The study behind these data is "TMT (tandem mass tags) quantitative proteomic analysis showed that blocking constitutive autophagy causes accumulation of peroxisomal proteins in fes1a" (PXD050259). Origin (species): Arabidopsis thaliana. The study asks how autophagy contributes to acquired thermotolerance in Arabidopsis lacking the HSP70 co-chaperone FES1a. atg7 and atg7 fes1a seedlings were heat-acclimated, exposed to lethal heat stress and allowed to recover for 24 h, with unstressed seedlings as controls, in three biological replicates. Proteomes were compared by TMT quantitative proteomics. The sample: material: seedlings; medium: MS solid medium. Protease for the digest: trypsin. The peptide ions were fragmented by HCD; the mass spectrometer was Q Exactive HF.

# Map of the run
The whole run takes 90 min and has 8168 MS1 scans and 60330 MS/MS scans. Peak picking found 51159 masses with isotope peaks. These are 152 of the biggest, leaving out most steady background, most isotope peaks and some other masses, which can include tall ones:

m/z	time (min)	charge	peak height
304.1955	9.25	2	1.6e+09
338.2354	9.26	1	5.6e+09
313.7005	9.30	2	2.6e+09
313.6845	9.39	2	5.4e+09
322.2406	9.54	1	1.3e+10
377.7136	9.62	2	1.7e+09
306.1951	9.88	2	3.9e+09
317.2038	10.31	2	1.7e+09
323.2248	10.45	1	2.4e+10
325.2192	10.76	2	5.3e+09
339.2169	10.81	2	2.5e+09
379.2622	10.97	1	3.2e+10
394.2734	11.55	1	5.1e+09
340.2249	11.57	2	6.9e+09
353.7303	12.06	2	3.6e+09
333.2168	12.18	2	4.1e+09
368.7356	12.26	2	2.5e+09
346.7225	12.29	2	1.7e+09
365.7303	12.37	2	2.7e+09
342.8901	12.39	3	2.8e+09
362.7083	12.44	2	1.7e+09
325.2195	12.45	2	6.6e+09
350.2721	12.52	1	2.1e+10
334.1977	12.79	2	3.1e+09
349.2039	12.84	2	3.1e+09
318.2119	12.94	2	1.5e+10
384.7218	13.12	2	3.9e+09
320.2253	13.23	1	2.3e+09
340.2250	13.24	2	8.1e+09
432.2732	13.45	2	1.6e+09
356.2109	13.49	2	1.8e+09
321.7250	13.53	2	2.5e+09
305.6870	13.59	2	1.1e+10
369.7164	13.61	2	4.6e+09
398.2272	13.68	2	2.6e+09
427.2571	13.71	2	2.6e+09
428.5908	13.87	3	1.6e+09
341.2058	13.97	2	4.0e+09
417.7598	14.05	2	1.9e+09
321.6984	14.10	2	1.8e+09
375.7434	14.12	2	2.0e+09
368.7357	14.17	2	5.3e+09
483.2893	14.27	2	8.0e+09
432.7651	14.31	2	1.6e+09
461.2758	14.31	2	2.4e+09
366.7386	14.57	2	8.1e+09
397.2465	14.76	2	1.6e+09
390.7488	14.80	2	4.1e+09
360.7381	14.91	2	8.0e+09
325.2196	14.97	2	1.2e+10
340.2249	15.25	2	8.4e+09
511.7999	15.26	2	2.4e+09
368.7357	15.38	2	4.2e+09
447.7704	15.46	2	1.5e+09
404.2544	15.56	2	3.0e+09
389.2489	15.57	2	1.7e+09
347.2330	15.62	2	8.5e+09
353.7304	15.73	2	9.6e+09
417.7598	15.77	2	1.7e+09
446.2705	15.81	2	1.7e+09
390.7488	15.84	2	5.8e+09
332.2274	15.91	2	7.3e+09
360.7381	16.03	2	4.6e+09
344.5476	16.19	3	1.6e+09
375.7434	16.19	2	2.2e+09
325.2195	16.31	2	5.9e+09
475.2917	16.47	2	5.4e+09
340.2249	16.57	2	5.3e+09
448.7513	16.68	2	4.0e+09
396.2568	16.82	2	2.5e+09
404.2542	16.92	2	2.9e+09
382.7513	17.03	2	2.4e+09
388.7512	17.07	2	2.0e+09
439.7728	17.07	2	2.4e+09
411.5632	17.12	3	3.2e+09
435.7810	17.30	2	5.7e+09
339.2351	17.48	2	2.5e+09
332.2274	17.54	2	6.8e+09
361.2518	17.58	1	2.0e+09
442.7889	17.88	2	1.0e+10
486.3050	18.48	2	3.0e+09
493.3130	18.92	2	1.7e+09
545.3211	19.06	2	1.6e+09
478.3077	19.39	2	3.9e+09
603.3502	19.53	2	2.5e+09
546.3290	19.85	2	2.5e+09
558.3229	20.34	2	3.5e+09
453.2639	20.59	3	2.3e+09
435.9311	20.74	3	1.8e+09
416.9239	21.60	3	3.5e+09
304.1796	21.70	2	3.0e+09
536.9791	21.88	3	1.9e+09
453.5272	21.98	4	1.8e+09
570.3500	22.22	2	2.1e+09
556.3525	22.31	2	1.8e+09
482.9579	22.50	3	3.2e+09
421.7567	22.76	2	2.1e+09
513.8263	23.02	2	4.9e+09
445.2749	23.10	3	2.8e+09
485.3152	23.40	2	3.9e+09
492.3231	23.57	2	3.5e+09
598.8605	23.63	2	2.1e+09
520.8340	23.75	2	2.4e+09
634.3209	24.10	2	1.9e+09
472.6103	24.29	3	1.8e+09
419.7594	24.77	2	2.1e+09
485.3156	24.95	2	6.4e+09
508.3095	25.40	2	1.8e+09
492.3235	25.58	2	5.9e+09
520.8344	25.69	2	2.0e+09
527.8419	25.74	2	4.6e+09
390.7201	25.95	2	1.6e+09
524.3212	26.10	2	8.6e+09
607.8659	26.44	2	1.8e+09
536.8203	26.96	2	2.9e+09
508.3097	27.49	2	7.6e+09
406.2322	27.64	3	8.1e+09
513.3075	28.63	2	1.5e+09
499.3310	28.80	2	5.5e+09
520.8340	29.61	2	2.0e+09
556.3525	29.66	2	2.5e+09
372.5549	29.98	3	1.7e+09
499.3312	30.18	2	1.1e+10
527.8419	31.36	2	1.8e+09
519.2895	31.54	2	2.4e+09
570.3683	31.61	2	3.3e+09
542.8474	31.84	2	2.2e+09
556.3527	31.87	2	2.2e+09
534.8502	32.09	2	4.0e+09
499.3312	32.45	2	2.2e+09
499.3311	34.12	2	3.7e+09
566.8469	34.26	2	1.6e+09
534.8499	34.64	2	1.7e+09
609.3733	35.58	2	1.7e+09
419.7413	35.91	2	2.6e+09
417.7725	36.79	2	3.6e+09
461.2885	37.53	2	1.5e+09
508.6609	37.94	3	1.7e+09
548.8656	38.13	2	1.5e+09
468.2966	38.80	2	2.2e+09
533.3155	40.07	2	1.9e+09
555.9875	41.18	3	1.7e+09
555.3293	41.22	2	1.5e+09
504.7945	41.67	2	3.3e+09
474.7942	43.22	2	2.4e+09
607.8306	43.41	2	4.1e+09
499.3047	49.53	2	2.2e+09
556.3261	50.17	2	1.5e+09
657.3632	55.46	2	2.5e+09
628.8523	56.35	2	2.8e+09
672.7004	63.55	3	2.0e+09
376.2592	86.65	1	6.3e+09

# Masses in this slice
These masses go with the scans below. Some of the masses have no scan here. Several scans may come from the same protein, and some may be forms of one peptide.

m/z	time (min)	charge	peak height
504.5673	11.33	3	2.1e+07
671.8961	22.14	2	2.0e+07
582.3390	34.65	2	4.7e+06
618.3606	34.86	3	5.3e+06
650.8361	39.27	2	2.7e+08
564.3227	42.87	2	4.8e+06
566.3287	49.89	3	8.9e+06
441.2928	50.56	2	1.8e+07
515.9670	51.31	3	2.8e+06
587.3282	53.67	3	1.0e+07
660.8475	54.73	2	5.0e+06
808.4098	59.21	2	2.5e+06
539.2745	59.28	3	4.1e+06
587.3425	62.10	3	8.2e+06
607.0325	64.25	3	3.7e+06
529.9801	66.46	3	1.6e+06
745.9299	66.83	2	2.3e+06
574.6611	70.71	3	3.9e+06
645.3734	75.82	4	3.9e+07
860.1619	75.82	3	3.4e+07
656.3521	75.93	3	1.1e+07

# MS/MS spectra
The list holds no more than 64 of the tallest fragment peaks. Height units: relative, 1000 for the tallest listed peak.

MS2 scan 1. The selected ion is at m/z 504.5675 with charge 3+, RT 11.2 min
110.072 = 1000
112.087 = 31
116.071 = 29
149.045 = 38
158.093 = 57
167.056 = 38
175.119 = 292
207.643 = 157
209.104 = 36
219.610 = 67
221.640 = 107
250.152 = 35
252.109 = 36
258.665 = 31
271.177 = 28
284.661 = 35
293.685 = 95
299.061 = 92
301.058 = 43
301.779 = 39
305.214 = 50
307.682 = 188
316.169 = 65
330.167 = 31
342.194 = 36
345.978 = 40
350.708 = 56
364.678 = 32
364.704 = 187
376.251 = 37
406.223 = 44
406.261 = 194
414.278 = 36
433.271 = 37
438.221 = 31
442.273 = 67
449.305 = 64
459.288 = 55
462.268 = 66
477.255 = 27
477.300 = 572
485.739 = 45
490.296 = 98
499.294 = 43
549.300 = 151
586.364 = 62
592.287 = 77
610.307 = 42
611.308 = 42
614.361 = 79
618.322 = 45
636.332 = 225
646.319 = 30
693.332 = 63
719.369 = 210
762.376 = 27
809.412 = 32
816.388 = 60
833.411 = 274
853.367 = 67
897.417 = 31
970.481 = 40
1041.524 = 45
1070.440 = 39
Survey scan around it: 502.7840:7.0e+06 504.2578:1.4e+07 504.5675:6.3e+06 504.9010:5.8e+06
Peak assignments:
ion	m/z
y1	175.12
y5	592.29
y6	693.33
y7	853.37
b1	442.27
b1(2+)	221.64
b2	499.29
b2(2+)	250.15
b3(2+)	330.17
y1-NH3	158.09
a1	414.28
Imm-H	110.07
Imm-R-NH3	112.09
tag ion	305.21
Putative peptide: (tmtpro)-HGC(cam)C(cam)TSC(cam)AVR
Est. probability: 0.99
Protein: Ferredoxin C 2, chloroplastic (FDC2, Q9C7Y4)

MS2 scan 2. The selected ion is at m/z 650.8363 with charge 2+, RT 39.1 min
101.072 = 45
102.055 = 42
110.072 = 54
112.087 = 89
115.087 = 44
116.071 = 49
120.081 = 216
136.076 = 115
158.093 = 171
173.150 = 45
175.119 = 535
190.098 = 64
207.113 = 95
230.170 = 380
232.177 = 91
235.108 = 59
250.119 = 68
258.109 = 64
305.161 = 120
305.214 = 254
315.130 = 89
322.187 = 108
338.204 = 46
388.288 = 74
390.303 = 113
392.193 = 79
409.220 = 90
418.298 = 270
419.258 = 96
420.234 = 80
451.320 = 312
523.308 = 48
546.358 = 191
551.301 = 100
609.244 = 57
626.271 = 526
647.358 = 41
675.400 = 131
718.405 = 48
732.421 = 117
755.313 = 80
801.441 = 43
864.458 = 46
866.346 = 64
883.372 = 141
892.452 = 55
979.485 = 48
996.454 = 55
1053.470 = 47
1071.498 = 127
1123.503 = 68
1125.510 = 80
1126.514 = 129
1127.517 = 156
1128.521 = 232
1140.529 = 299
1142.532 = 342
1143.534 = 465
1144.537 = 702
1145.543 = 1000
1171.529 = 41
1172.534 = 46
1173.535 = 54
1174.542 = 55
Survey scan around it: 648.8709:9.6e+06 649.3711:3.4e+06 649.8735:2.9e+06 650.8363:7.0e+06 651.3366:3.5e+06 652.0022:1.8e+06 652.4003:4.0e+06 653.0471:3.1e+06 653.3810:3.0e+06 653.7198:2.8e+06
Peak assignments:
ion	m/z
y1	175.12
y2	322.19
y3	409.22
y5	626.27
y6	755.31
y7	883.37
b1	418.30
b2	546.36
b3	675.40
b4	732.42
b5	892.45
b6	979.49
y1-NH3	158.09
y2-NH3	305.16
y3-NH3	392.19
y5-NH3	609.24
y7-NH3	866.35
a1	390.30
a5	864.46
internal QEG	315.13
Imm-Q	101.07
Imm-E	102.06
Imm-R-NH3	112.09
Imm-F	120.08
tag ion	305.21
Putative peptide: (tmtpro)-LQEGC(cam)SFR
Est. probability: 0.99
Protein: Small ribosomal subunit protein eS27w (RPS27D, Q8L953)

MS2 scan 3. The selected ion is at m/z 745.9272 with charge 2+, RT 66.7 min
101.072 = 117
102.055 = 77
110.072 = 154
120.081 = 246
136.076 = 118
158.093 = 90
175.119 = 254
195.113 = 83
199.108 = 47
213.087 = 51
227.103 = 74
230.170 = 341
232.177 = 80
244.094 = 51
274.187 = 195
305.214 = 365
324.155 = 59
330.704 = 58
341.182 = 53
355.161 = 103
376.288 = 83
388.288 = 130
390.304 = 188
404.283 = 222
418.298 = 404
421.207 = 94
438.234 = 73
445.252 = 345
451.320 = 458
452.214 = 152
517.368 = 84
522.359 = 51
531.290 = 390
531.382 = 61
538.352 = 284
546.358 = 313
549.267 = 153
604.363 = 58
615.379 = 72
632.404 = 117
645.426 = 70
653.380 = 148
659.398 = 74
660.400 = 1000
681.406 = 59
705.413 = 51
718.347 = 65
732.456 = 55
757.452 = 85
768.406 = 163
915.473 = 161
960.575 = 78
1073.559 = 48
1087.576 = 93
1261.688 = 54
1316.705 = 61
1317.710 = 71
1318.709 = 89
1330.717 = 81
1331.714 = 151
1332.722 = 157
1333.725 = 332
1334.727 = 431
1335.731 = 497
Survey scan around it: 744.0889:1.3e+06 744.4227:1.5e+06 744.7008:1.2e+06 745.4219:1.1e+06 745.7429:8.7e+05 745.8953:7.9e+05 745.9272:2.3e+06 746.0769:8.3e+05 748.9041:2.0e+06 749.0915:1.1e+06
Peak assignments:
ion	m/z
y1	175.12
y2	274.19
y4	531.29
y9	1087.58
b1	404.28
b2	517.37
b3	645.43
b4	732.46
b6	960.58
y1-NH3	158.09
a1	376.29
Imm-Q	101.07
Imm-E	102.06
tag ion	305.21
Putative peptide: (tmtpro)-VLQSLDQEVR
Est. probability: 0.99
Protein: Isoleucine--tRNA ligase, chloroplastic/mitochondrial (OVA2, Q8RXK8)

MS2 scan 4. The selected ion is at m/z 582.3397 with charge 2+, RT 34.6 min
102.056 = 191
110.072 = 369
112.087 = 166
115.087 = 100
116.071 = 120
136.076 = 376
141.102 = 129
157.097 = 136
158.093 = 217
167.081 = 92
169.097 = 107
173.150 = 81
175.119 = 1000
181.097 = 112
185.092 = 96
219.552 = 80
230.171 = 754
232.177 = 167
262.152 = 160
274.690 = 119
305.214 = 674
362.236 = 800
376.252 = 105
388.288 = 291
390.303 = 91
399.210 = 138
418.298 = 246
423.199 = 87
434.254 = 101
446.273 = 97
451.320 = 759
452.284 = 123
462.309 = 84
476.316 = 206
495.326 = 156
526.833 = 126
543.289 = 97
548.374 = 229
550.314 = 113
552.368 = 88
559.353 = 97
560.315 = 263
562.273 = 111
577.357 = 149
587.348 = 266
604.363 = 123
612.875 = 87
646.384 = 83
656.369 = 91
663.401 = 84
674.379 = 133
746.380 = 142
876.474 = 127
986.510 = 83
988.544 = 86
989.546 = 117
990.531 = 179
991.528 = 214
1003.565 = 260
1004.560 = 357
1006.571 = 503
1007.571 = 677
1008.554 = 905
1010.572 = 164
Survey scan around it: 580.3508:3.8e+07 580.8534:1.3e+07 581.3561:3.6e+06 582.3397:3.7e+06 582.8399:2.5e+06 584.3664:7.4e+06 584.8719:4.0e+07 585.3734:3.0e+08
Peak assignments:
ion	m/z
y1	175.12
y4	446.27
y5	560.32
y7	746.38
b1	418.30
b3	604.36
b6	876.47
y1-NH3	158.09
y5-NH3	543.29
a1	390.30
Imm-E	102.06
Imm-R-NH3	112.09
tag ion	305.21
Putative peptide: (tmtpro)-IGENTGLR
Est. probability: 0.99
Protein: U-box domain-containing protein 4 (PUB4, O22193)

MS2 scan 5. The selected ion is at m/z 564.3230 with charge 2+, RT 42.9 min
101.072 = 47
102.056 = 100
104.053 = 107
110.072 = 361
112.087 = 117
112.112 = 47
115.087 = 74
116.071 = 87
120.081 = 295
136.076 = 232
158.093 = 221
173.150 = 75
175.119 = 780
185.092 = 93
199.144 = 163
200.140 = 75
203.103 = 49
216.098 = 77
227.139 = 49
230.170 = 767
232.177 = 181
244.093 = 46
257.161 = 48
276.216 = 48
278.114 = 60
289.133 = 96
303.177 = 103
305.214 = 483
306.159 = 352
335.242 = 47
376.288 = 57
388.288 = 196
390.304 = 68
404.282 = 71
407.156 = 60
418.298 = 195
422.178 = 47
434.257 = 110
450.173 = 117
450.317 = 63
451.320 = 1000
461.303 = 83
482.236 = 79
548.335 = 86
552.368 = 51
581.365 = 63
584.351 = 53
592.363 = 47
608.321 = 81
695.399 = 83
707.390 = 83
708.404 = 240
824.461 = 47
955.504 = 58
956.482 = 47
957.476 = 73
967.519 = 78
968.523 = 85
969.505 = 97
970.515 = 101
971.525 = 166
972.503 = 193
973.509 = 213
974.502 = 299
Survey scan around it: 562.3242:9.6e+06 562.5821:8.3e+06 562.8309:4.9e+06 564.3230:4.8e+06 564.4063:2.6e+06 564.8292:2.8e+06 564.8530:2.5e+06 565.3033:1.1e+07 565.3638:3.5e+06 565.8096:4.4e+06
Peak assignments:
ion	m/z
y1	175.12
y6	708.40
b3	608.32
b4	707.39
y1-NH3	158.09
y2-NH3	257.16
Imm-R-NH3	112.09
Imm-F	120.08
tag ion	305.21
Putative peptide: (tmtpro)-DTSVFVR
Est. probability: 0.95
Protein: UDP-glycosyltransferase 71D1 (UGT71D1, O82383)

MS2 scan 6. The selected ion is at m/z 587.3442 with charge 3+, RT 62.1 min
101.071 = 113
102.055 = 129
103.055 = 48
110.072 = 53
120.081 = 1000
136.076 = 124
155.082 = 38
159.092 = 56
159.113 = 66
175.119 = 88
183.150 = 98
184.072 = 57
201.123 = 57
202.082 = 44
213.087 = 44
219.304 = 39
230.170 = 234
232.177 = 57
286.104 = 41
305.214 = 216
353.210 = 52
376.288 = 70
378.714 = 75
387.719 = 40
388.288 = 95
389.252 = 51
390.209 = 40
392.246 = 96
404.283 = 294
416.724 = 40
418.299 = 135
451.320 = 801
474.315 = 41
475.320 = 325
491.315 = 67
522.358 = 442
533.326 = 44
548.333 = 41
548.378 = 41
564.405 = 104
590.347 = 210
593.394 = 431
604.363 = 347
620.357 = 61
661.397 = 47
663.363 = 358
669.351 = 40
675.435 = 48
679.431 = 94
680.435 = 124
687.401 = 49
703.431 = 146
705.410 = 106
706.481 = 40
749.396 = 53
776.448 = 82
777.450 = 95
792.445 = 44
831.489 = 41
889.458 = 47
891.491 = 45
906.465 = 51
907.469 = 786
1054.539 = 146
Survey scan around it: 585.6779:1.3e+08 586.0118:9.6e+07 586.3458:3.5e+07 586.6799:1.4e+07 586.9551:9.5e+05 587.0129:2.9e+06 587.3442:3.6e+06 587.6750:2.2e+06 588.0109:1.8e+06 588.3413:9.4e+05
Peak assignments:
ion	m/z
y1	451.32
y2	522.36
y3	593.39
y4	706.48
b1	404.28
b2	475.32
b3	604.36
b4	705.41
b5	792.45
b6	907.47
b7	1054.54
b4-H2O	687.40
b6-H2O	889.46
a1	376.29
Imm-E	102.06
Imm-F	120.08
tag ion	305.21
Putative peptide: (tmtpro)-VAETSDFIAAK(tmtpro)
Est. probability: 0.99
Protein: Probable choline kinase 1 (CK1, Q9M9H6)

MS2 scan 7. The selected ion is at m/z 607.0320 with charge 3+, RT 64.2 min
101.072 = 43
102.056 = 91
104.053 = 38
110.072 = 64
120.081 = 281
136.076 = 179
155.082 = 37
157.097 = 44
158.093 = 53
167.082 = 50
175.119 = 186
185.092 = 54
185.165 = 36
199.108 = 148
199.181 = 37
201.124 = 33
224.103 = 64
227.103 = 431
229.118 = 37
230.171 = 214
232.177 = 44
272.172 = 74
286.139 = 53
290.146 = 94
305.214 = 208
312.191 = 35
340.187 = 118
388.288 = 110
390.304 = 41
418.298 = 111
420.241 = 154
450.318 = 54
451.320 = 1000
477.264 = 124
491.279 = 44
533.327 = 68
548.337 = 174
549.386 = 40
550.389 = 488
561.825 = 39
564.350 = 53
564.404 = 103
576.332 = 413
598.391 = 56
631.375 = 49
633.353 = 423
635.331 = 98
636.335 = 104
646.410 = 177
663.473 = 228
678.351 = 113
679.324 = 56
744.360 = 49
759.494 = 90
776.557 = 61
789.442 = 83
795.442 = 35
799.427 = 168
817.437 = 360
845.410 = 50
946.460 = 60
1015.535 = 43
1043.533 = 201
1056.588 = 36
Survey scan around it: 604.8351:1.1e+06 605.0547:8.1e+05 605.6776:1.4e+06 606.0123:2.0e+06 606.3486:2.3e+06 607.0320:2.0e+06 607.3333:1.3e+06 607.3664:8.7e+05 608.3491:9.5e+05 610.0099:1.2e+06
Peak assignments:
ion	m/z
y1	451.32
y2	550.39
y3	663.47
y4	776.56
b1	420.24
b2	477.26
b3	576.33
b4	633.35
b6	817.44
b8	1043.53
b6-H2O	799.43
a3	548.34
a6	789.44
a8	1015.54
internal GP	155.08
internal GV	157.10
internal PS-H2O	167.08
internal PS	185.09
internal PE-CO	199.11
internal PE	227.10
internal PEI	340.19
Imm-E	102.06
tag ion	305.21
Putative peptide: (tmtpro)-DGVGPSPEILVK(tmtpro)
Est. probability: 0.99
Protein: U-box domain-containing protein 4 (PUB4, O22193)

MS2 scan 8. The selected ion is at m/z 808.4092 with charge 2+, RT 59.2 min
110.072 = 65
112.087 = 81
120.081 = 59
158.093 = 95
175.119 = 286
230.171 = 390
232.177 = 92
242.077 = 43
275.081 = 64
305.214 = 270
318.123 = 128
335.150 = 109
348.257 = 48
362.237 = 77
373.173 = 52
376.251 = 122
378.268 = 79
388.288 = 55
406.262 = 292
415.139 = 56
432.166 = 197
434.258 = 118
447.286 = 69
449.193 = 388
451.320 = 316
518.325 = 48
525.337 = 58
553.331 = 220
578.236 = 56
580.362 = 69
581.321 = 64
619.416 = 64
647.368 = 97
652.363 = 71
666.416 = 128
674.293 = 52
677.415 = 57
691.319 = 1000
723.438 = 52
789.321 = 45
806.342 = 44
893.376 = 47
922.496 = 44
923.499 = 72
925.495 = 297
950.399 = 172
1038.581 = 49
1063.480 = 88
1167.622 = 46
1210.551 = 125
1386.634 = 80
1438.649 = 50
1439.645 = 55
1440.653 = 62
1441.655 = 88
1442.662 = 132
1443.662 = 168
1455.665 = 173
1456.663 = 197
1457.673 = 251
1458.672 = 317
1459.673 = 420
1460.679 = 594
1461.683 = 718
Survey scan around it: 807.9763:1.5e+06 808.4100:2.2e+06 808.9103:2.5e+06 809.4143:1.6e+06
Peak assignments:
ion	m/z
y1	175.12
y2	335.15
y3	449.19
y4	578.24
y5	691.32
y6	806.34
y7	893.38
y8	950.40
y9	1063.48
y10	1210.55
b1	406.26
b2	553.33
b3	666.42
b4	723.44
b6	925.50
b7	1038.58
b8	1167.62
y1-NH3	158.09
y2-NH3	318.12
y3-NH3	432.17
y5-NH3	674.29
y6-NH3	789.32
a1	378.27
a2	525.34
internal NC(cam)	275.08
internal LGSD	373.17
Imm-R-NH3	112.09
Imm-F	120.08
tag ion	305.21
Putative peptide: (tmtpro)-TFLGSDLENC(cam)R
Est. probability: 0.99
Protein: Isoleucine--tRNA ligase, chloroplastic/mitochondrial (OVA2, Q8RXK8)

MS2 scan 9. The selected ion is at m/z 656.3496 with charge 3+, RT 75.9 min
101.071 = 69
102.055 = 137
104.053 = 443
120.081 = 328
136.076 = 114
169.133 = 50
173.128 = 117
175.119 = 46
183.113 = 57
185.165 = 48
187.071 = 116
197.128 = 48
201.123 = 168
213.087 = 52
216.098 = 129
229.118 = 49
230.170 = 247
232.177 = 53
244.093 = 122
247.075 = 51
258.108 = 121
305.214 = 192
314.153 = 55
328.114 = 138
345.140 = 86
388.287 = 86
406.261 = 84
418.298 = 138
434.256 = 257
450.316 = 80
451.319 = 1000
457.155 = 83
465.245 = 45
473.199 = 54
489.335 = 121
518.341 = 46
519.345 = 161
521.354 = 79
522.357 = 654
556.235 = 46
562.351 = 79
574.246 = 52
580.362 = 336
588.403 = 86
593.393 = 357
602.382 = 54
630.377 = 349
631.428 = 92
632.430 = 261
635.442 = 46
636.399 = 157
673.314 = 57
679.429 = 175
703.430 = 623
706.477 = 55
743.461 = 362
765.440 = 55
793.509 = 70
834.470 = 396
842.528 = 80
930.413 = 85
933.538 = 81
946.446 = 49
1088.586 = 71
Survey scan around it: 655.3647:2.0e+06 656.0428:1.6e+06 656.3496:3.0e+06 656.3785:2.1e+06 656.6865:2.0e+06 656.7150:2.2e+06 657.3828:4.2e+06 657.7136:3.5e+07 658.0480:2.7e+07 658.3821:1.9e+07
Peak assignments:
ion	m/z
y1	451.32
y2	522.36
y3	593.39
y4	706.48
y5	793.51
b2	216.10
b3	345.14
b4	473.20
b5	574.25
b6	673.31
b8	930.41
b3-NH3	328.11
b5-H2O	556.24
Imm-Q	101.07
Imm-E	102.06
Imm-M	104.05
tag ion	305.21
Putative peptide: TNEQTVQEMLSLAAK(tmtpro)
Est. probability: 0.99
Protein: 26S proteasome non-ATPase regulatory subunit 14 homolog (RPN11, Q9LT08)

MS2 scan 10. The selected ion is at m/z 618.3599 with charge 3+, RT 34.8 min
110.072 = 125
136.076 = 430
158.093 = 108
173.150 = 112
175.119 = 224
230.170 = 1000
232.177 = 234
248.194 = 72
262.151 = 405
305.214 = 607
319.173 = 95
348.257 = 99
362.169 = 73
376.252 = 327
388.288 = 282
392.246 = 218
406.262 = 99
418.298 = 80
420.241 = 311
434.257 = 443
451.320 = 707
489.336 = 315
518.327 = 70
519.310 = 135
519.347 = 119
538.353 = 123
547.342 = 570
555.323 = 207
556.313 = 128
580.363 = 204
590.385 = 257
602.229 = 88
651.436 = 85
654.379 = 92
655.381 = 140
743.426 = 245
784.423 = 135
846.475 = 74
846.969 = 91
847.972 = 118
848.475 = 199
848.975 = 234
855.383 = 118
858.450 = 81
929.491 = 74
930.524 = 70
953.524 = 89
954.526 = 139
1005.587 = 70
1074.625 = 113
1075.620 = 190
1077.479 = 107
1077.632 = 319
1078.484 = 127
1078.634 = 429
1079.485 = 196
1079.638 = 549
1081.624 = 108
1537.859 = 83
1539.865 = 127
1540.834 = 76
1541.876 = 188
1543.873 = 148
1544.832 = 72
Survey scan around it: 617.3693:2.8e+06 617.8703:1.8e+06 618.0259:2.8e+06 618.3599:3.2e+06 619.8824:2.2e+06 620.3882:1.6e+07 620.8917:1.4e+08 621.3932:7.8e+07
Peak assignments:
ion	m/z
y1	451.32
y2	580.36
y3	743.43
y4	858.45
y5	929.49
b1	420.24
b5(2+)	555.32
a1	392.25
Imm-Y	136.08
tag ion	305.21
Putative peptide: (tmtpro)-DK(tmtpro)AADYEK(tmtpro) with an M+1 precursor
Est. probability: 0.99
Protein: Isoleucine--tRNA ligase, chloroplastic/mitochondrial (OVA2, Q8RXK8)

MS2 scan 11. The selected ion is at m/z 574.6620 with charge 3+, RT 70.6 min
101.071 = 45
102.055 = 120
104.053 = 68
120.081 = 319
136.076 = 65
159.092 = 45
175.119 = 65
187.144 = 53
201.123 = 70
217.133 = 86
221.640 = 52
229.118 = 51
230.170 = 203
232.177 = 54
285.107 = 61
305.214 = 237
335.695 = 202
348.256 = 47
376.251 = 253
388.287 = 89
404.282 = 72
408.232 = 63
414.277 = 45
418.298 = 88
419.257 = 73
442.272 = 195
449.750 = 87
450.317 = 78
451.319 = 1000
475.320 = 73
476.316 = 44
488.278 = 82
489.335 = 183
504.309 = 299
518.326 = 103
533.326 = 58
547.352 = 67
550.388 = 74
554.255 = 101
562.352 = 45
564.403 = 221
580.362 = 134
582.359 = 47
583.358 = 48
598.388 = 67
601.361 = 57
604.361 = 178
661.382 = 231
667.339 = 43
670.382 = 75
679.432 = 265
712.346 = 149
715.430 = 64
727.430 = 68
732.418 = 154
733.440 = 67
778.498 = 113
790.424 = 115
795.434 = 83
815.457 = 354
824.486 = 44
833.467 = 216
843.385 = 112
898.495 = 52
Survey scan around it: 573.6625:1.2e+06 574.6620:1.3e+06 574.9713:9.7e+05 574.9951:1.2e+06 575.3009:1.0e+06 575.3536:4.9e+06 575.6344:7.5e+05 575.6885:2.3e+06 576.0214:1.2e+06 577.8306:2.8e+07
Peak assignments:
ion	m/z
y1	451.32
y2	580.36
y3	727.43
y4	824.49
b1	442.27
b1(2+)	221.64
b3	670.38
b3(2+)	335.70
b5	898.50
b5(2+)	449.75
y2-H2O	562.35
a1	414.28
Imm-E	102.06
Imm-F	120.08
tag ion	305.21
Putative peptide: (tmtpro)-HIDLDPFEK(tmtpro)
Est. probability: 0.99
Protein: U-box domain-containing protein 4 (PUB4, O22193)

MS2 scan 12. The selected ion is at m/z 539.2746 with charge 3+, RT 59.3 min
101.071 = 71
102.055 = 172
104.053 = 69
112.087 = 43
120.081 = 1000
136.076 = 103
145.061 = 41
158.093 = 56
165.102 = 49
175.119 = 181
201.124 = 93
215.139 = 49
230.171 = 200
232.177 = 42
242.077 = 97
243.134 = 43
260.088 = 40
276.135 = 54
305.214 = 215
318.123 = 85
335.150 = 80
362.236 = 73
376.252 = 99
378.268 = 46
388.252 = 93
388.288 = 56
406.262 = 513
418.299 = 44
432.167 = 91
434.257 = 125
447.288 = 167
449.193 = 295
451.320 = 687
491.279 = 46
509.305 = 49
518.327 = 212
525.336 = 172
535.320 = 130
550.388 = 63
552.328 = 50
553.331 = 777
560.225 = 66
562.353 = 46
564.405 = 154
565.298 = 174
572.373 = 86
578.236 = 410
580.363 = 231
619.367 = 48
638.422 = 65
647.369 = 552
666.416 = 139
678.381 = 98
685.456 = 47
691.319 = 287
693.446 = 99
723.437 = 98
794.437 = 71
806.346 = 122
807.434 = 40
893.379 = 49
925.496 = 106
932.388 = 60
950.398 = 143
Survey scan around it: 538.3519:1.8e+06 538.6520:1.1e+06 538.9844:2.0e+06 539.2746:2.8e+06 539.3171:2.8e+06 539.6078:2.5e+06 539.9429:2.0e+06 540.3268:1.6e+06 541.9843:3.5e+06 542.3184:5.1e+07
The same neutral mass as scan 8, in a different charge state and at about the same time. Shared peaks include that scan's y1, y2, y3, y4, y5, y6, y7 and y8.
Peak assignments:
ion	m/z
y1	175.12
y2	335.15
y3	449.19
y4	578.24
y5	691.32
y6	806.35
y7	893.38
y8	950.40
b1	406.26
b2	553.33
b3	666.42
b4	723.44
b6	925.50
y1-NH3	158.09
y2-NH3	318.12
y3-NH3	432.17
y4-H2O	560.23
y8-H2O	932.39
b2-H2O	535.32
a1	378.27
a2	525.34
a3	638.42
internal GS	145.06
internal LE-CO	215.14
internal GSD-H2O	242.08
internal LE	243.13
internal GSD	260.09
Imm-E	102.06
Imm-R-NH3	112.09
Imm-F	120.08
tag ion	305.21
Putative peptide: (tmtpro)-TFLGSDLENC(cam)R
Est. probability: 0.99
Protein: Isoleucine--tRNA ligase, chloroplastic/mitochondrial (OVA2, Q8RXK8)

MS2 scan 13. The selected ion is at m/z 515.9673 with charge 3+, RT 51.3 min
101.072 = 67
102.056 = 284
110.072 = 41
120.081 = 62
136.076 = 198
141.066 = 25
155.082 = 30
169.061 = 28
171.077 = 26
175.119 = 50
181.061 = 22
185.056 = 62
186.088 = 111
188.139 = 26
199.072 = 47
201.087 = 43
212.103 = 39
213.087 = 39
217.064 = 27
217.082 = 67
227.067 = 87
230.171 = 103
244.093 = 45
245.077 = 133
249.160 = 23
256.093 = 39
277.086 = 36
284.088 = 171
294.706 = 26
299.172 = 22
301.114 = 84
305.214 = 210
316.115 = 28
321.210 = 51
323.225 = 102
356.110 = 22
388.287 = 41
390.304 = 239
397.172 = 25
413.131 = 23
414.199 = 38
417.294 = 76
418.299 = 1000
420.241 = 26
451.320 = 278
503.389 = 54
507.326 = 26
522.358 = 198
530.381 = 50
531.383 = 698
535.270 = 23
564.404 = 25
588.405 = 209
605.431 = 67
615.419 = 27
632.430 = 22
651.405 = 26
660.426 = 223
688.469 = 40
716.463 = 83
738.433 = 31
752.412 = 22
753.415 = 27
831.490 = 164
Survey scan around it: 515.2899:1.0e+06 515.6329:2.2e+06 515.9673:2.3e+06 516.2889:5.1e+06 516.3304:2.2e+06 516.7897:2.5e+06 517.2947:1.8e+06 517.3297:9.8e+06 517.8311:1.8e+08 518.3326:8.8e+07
Peak assignments:
ion	m/z
y1	451.32
y2	522.36
y3	651.41
y4	738.43
b1	418.30
b2	531.38
b3	660.43
a1	390.30
a2	503.39
a3	632.43
internal SE-H2O	199.07
internal EA	201.09
internal SE	217.08
internal EM(ox)	277.09
Imm-E	102.06
tag ion	305.21
Putative peptide: (tmtpro)-LLEM(ox)SEAK(tmtpro) with an M+1 precursor
Est. probability: 0.99
Protein: Isoleucine--tRNA ligase, chloroplastic/mitochondrial (OVA2, Q8RXK8)

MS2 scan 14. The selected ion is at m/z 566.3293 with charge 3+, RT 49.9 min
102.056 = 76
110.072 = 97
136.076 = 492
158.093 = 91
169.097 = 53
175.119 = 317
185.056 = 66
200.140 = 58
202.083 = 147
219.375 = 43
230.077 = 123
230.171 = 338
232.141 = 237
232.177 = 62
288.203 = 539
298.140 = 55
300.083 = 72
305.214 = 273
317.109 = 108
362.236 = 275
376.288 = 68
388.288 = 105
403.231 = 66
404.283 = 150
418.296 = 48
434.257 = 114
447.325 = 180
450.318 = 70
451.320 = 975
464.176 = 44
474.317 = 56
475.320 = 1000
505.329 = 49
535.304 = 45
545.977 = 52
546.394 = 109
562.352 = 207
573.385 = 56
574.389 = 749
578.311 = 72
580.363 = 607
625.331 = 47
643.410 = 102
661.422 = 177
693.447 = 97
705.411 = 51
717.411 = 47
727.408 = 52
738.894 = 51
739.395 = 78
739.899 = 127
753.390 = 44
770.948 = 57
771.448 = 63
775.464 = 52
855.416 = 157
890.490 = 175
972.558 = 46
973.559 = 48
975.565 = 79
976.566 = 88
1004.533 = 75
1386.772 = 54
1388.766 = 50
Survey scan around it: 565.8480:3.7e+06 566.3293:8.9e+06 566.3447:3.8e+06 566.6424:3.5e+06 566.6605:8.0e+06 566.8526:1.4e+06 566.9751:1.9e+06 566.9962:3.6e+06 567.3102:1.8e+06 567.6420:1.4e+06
Peak assignments:
ion	m/z
y1	451.32
y2	580.36
y3	693.45
b1	362.24
b2	475.32
b3	574.39
b4	661.42
b5	775.46
b6	890.49
b7	1004.53
y2-H2O	562.35
b4-H2O	643.41
a2	447.33
a3	546.39
internal SN	202.08
internal ND	230.08
internal SND	317.11
Imm-E	102.06
tag ion	305.21
Putative peptide: (tmtpro)-GLVSNDNLEK(tmtpro)
Est. probability: 0.99
Protein: Pentatricopeptide repeat-containing protein At3g49240, mitochondrial (EMB1796, Q9M3A8)

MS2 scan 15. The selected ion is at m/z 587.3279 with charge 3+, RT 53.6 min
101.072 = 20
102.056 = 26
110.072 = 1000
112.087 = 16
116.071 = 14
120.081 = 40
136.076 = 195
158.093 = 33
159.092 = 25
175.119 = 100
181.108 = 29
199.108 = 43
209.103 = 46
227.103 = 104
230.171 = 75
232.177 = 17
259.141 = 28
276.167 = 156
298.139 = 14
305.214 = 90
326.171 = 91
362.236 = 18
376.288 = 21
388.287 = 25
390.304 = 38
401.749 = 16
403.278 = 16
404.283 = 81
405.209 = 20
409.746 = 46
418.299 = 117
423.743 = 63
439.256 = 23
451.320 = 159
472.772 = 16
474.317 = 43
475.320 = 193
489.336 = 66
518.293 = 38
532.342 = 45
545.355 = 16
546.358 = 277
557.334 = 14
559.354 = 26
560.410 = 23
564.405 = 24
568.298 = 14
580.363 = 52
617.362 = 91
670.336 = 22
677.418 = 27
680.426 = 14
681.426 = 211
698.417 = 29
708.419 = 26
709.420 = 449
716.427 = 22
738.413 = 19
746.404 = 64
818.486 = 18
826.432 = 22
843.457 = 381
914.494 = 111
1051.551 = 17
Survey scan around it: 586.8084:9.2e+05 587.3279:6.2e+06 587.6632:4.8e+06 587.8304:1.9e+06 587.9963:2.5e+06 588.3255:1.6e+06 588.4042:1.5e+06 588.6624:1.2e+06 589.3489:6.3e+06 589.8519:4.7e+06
Peak assignments:
ion	m/z
y1	175.12
y2	276.17
y3	405.21
y4	518.29
y5	617.36
y6	746.40
y7	843.46
y8	914.49
y9	1051.55
b1	418.30
b2	489.34
b3	546.36
b4	709.42
b5(2+)	423.74
y1-NH3	158.09
y2-NH3	259.14
y7-NH3	826.43
a1	390.30
a4	681.43
internal HA-CO	181.11
internal PE-CO	199.11
internal HA	209.10
internal PE	227.10
internal APE	298.14
internal PEV	326.17
internal PEVL	439.26
internal PEVLE	568.30
Imm-E	102.06
Imm-H	110.07
Imm-R-NH3	112.09
Imm-Y	136.08
tag ion	305.21
Putative peptide: (tmtpro)-LAGYHAPEVLETR
Est. probability: 0.99
Protein: Probable inactive receptor kinase At2g26730 (At2g26730, O48788)

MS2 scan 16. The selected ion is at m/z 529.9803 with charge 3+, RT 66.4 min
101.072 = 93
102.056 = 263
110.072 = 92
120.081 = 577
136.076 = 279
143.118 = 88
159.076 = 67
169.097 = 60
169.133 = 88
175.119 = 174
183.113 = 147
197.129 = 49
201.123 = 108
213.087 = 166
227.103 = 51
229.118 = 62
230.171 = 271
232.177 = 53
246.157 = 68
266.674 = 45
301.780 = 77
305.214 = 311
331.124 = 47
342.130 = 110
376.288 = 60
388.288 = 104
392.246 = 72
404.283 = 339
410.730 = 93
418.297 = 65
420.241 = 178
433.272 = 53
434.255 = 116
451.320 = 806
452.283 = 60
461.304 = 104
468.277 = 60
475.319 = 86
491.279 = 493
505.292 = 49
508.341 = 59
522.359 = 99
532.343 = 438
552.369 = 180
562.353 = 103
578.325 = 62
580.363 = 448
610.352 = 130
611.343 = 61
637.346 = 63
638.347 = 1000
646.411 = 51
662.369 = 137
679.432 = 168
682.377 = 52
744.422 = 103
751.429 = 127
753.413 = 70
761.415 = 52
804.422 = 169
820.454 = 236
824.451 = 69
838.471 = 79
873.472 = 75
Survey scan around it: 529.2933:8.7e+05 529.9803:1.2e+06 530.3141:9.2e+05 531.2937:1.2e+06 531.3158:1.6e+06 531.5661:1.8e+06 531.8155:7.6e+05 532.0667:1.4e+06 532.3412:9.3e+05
Peak assignments:
ion	m/z
y1	451.32
y2	580.36
y3	679.43
b1	420.24
b2	491.28
b3	638.35
b4	751.43
b5	838.47
y2-H2O	562.35
b5-H2O	820.45
a1	392.25
a3	610.35
internal SA	159.08
internal IS-H2O	183.11
internal IS	201.12
internal VE	229.12
Imm-E	102.06
Imm-F	120.08
tag ion	305.21
Putative peptide: (tmtpro)-DAFISAVEK(tmtpro)
Est. probability: 0.99
Protein: Squalene epoxidase 3 (SQE3, Q8VYH2)

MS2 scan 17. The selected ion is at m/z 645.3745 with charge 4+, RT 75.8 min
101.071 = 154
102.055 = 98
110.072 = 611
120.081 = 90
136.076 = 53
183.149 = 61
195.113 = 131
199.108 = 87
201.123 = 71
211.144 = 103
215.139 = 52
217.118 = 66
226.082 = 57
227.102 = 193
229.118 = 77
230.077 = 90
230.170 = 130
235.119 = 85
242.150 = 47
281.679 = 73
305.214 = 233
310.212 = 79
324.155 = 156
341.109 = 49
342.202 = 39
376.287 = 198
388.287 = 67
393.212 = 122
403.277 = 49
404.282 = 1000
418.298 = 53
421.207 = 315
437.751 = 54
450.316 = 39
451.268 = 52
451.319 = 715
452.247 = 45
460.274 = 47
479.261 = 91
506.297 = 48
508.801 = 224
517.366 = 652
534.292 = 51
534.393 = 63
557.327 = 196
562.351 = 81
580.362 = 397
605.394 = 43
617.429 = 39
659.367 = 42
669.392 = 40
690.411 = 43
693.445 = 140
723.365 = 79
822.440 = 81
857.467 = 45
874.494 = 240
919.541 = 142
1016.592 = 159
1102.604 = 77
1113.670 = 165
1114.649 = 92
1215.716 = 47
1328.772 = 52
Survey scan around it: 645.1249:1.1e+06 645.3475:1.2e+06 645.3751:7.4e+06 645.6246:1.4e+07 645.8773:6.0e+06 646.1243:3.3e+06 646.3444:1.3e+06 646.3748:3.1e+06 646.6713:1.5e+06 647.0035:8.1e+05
Peak assignments:
ion	m/z
y1	451.32
y2	580.36
y3	693.45
y5	919.54
y5(2+)	460.27
y6	1016.59
y6(2+)	508.80
y7(2+)	557.33
b1	404.28
b2	517.37
b5	874.49
b7	1102.60
b9	1328.77
y2-H2O	562.35
y2-H2O(2+)	281.68
y5-H2O(2+)	451.27
b5-NH3	857.47
a1	376.29
a3	617.43
internal PP	195.11
internal PE-CO	199.11
internal DI-CO	201.12
internal PE	227.10
internal DI	229.12
internal ND	230.08
internal HP	235.12
internal LQ	242.15
internal PPE	324.16
internal IDL	342.20
internal PPPE	421.21
internal DLLH	479.26
internal PPPEL	534.29
Imm-Q	101.07
Imm-E	102.06
Imm-H	110.07
tag ion	305.21
Putative peptide: (tmtpro)-VLQNDIDLLHPPPELEK(tmtpro)
Est. probability: 0.99
Protein: Small ribosomal subunit protein eS27w (RPS27D, Q8L953)

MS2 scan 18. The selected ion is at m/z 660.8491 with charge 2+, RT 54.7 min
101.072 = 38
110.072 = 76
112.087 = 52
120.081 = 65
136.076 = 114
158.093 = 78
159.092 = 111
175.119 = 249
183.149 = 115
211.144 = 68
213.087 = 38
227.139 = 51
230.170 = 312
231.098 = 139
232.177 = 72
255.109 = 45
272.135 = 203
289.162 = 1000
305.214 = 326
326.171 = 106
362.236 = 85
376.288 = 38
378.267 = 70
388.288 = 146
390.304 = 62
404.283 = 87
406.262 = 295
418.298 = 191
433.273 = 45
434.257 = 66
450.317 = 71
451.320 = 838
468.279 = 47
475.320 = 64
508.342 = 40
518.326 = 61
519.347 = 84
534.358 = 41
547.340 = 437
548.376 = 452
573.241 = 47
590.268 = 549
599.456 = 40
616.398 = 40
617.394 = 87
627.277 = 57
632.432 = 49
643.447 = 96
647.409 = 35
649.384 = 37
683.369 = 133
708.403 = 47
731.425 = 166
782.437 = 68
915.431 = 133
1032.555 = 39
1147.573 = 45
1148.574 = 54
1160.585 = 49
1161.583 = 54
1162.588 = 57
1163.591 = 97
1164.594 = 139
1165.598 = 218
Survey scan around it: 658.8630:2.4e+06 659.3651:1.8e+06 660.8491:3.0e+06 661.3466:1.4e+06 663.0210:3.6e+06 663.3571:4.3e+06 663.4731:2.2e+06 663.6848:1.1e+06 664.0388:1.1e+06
Peak assignments:
ion	m/z
y1	175.12
y2	289.16
y4	590.27
y7	915.43
b1	406.26
b3	616.40
b4	731.43
y1-NH3	158.09
y2-NH3	272.14
y4-NH3	573.24
a1	378.27
a2	475.32
internal PLD	326.17
internal PLDWD	627.28
Imm-R-NH3	112.09
Imm-W	159.09
tag ion	305.21
Putative peptide: (tmtpro)-TPLDWDNR
Est. probability: 0.95
Protein: Probable inactive receptor kinase At2g26730 (At2g26730, O48788)

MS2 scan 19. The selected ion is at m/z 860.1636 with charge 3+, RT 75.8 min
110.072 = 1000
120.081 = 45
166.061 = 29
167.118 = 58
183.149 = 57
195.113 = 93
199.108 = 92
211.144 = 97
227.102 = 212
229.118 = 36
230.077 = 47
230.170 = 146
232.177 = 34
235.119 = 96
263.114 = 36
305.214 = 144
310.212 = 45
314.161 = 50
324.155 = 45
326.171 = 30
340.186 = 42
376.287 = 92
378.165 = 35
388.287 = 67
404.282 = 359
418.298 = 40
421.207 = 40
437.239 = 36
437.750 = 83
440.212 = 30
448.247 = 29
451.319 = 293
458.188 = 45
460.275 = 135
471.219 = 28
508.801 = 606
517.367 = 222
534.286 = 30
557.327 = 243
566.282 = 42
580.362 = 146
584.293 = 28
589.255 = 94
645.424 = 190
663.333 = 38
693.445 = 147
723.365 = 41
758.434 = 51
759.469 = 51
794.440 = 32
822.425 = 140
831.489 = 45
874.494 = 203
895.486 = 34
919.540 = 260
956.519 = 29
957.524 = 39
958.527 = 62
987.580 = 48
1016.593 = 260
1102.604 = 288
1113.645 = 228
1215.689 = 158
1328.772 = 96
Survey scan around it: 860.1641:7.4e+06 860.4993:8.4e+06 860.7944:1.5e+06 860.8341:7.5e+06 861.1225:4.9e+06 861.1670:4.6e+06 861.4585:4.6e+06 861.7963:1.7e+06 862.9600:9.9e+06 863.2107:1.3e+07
The same neutral mass as scan 17, in a different charge state and at about the same time. Recurring here: that scan's y1, y2, y3, y5, y5(2+), y6, y6(2+) and y7(2+).
Peak assignments:
ion	m/z
y1	451.32
y2	580.36
y3	693.45
y5	919.54
y5(2+)	460.28
y6	1016.59
y6(2+)	508.80
y7	1113.65
y7(2+)	557.33
b1	404.28
b2	517.37
b3	645.42
b4	759.47
b5	874.49
b6	987.58
b7	1102.60
b8	1215.69
b9	1328.77
y14-H2O(2+)	958.53
a1	376.29
internal PP-CO	167.12
internal PP	195.11
internal PE-CO	199.11
internal PE	227.10
internal DI	229.12
internal ND	230.08
internal HP	235.12
internal PPE	324.16
internal PEL	340.19
internal PPPE	421.21
internal PPEL	437.24
internal NDID	458.19
internal LQND	471.22
internal PPELE	566.28
internal PPPELE	663.33
Imm-H	110.07
tag ion	305.21
Putative peptide: (tmtpro)-VLQNDIDLLHPPPELEK(tmtpro)
Est. probability: 0.99
Protein: Small ribosomal subunit protein eS27w (RPS27D, Q8L953)

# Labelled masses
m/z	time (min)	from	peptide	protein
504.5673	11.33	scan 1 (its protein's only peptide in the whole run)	(tmtpro)-HGC(cam)C(cam)TSC(cam)AVR	FDC2 (rests on one peptide)
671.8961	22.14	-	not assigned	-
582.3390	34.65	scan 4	(tmtpro)-IGENTGLR	PUB4
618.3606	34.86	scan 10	(tmtpro)-DK(tmtpro)AADYEK(tmtpro) with an M+1 precursor	OVA2
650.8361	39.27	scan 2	(tmtpro)-LQEGC(cam)SFR	RPS27D
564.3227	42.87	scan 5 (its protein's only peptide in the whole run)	(tmtpro)-DTSVFVR	UGT71D1 (rests on one peptide)
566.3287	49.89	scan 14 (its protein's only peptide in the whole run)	(tmtpro)-GLVSNDNLEK(tmtpro)	EMB1796 (rests on one peptide)
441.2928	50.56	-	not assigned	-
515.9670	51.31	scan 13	(tmtpro)-LLEM(ox)SEAK(tmtpro) with an M+1 precursor	OVA2
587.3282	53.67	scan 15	(tmtpro)-LAGYHAPEVLETR	At2g26730
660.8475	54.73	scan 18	(tmtpro)-TPLDWDNR	At2g26730
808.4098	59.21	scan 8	(tmtpro)-TFLGSDLENC(cam)R	OVA2
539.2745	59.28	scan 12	(tmtpro)-TFLGSDLENC(cam)R	OVA2
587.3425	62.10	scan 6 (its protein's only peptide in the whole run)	(tmtpro)-VAETSDFIAAK(tmtpro)	CK1 (rests on one peptide)
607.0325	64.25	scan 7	(tmtpro)-DGVGPSPEILVK(tmtpro)	PUB4
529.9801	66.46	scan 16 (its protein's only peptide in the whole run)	(tmtpro)-DAFISAVEK(tmtpro)	SQE3 (rests on one peptide)
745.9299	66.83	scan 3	(tmtpro)-VLQSLDQEVR	OVA2
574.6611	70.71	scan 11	(tmtpro)-HIDLDPFEK(tmtpro)	PUB4
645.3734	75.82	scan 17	(tmtpro)-VLQNDIDLLHPPPELEK(tmtpro)	RPS27D
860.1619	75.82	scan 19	(tmtpro)-VLQNDIDLLHPPPELEK(tmtpro)	RPS27D
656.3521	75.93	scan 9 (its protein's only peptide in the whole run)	TNEQTVQEMLSLAAK(tmtpro)	RPN11 (rests on one peptide)

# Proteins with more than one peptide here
- Scans 2, 17 and 19: 2 peptides of Small ribosomal subunit protein eS27w (RPS27D, Q8L953). These scans cover residues 2-18 and 75-82 of its 84 residues.
- Scans 3, 8, 10, 12 and 13: 4 peptides of Isoleucine--tRNA ligase, chloroplastic/mitochondrial (OVA2, Q8RXK8). These scans cover residues 203-212, 415-425, 641-648 and 989-996 of its 1093 residues.
- Scans 4, 7 and 11: 3 peptides of U-box domain-containing protein 4 (PUB4, O22193). These scans cover residues 19-27 and 153-172 of its 826 residues.
- Scans 15 and 18: 2 peptides of Probable inactive receptor kinase At2g26730 (At2g26730, O48788). These scans cover residues 444-451 and 509-521 of its 658 residues.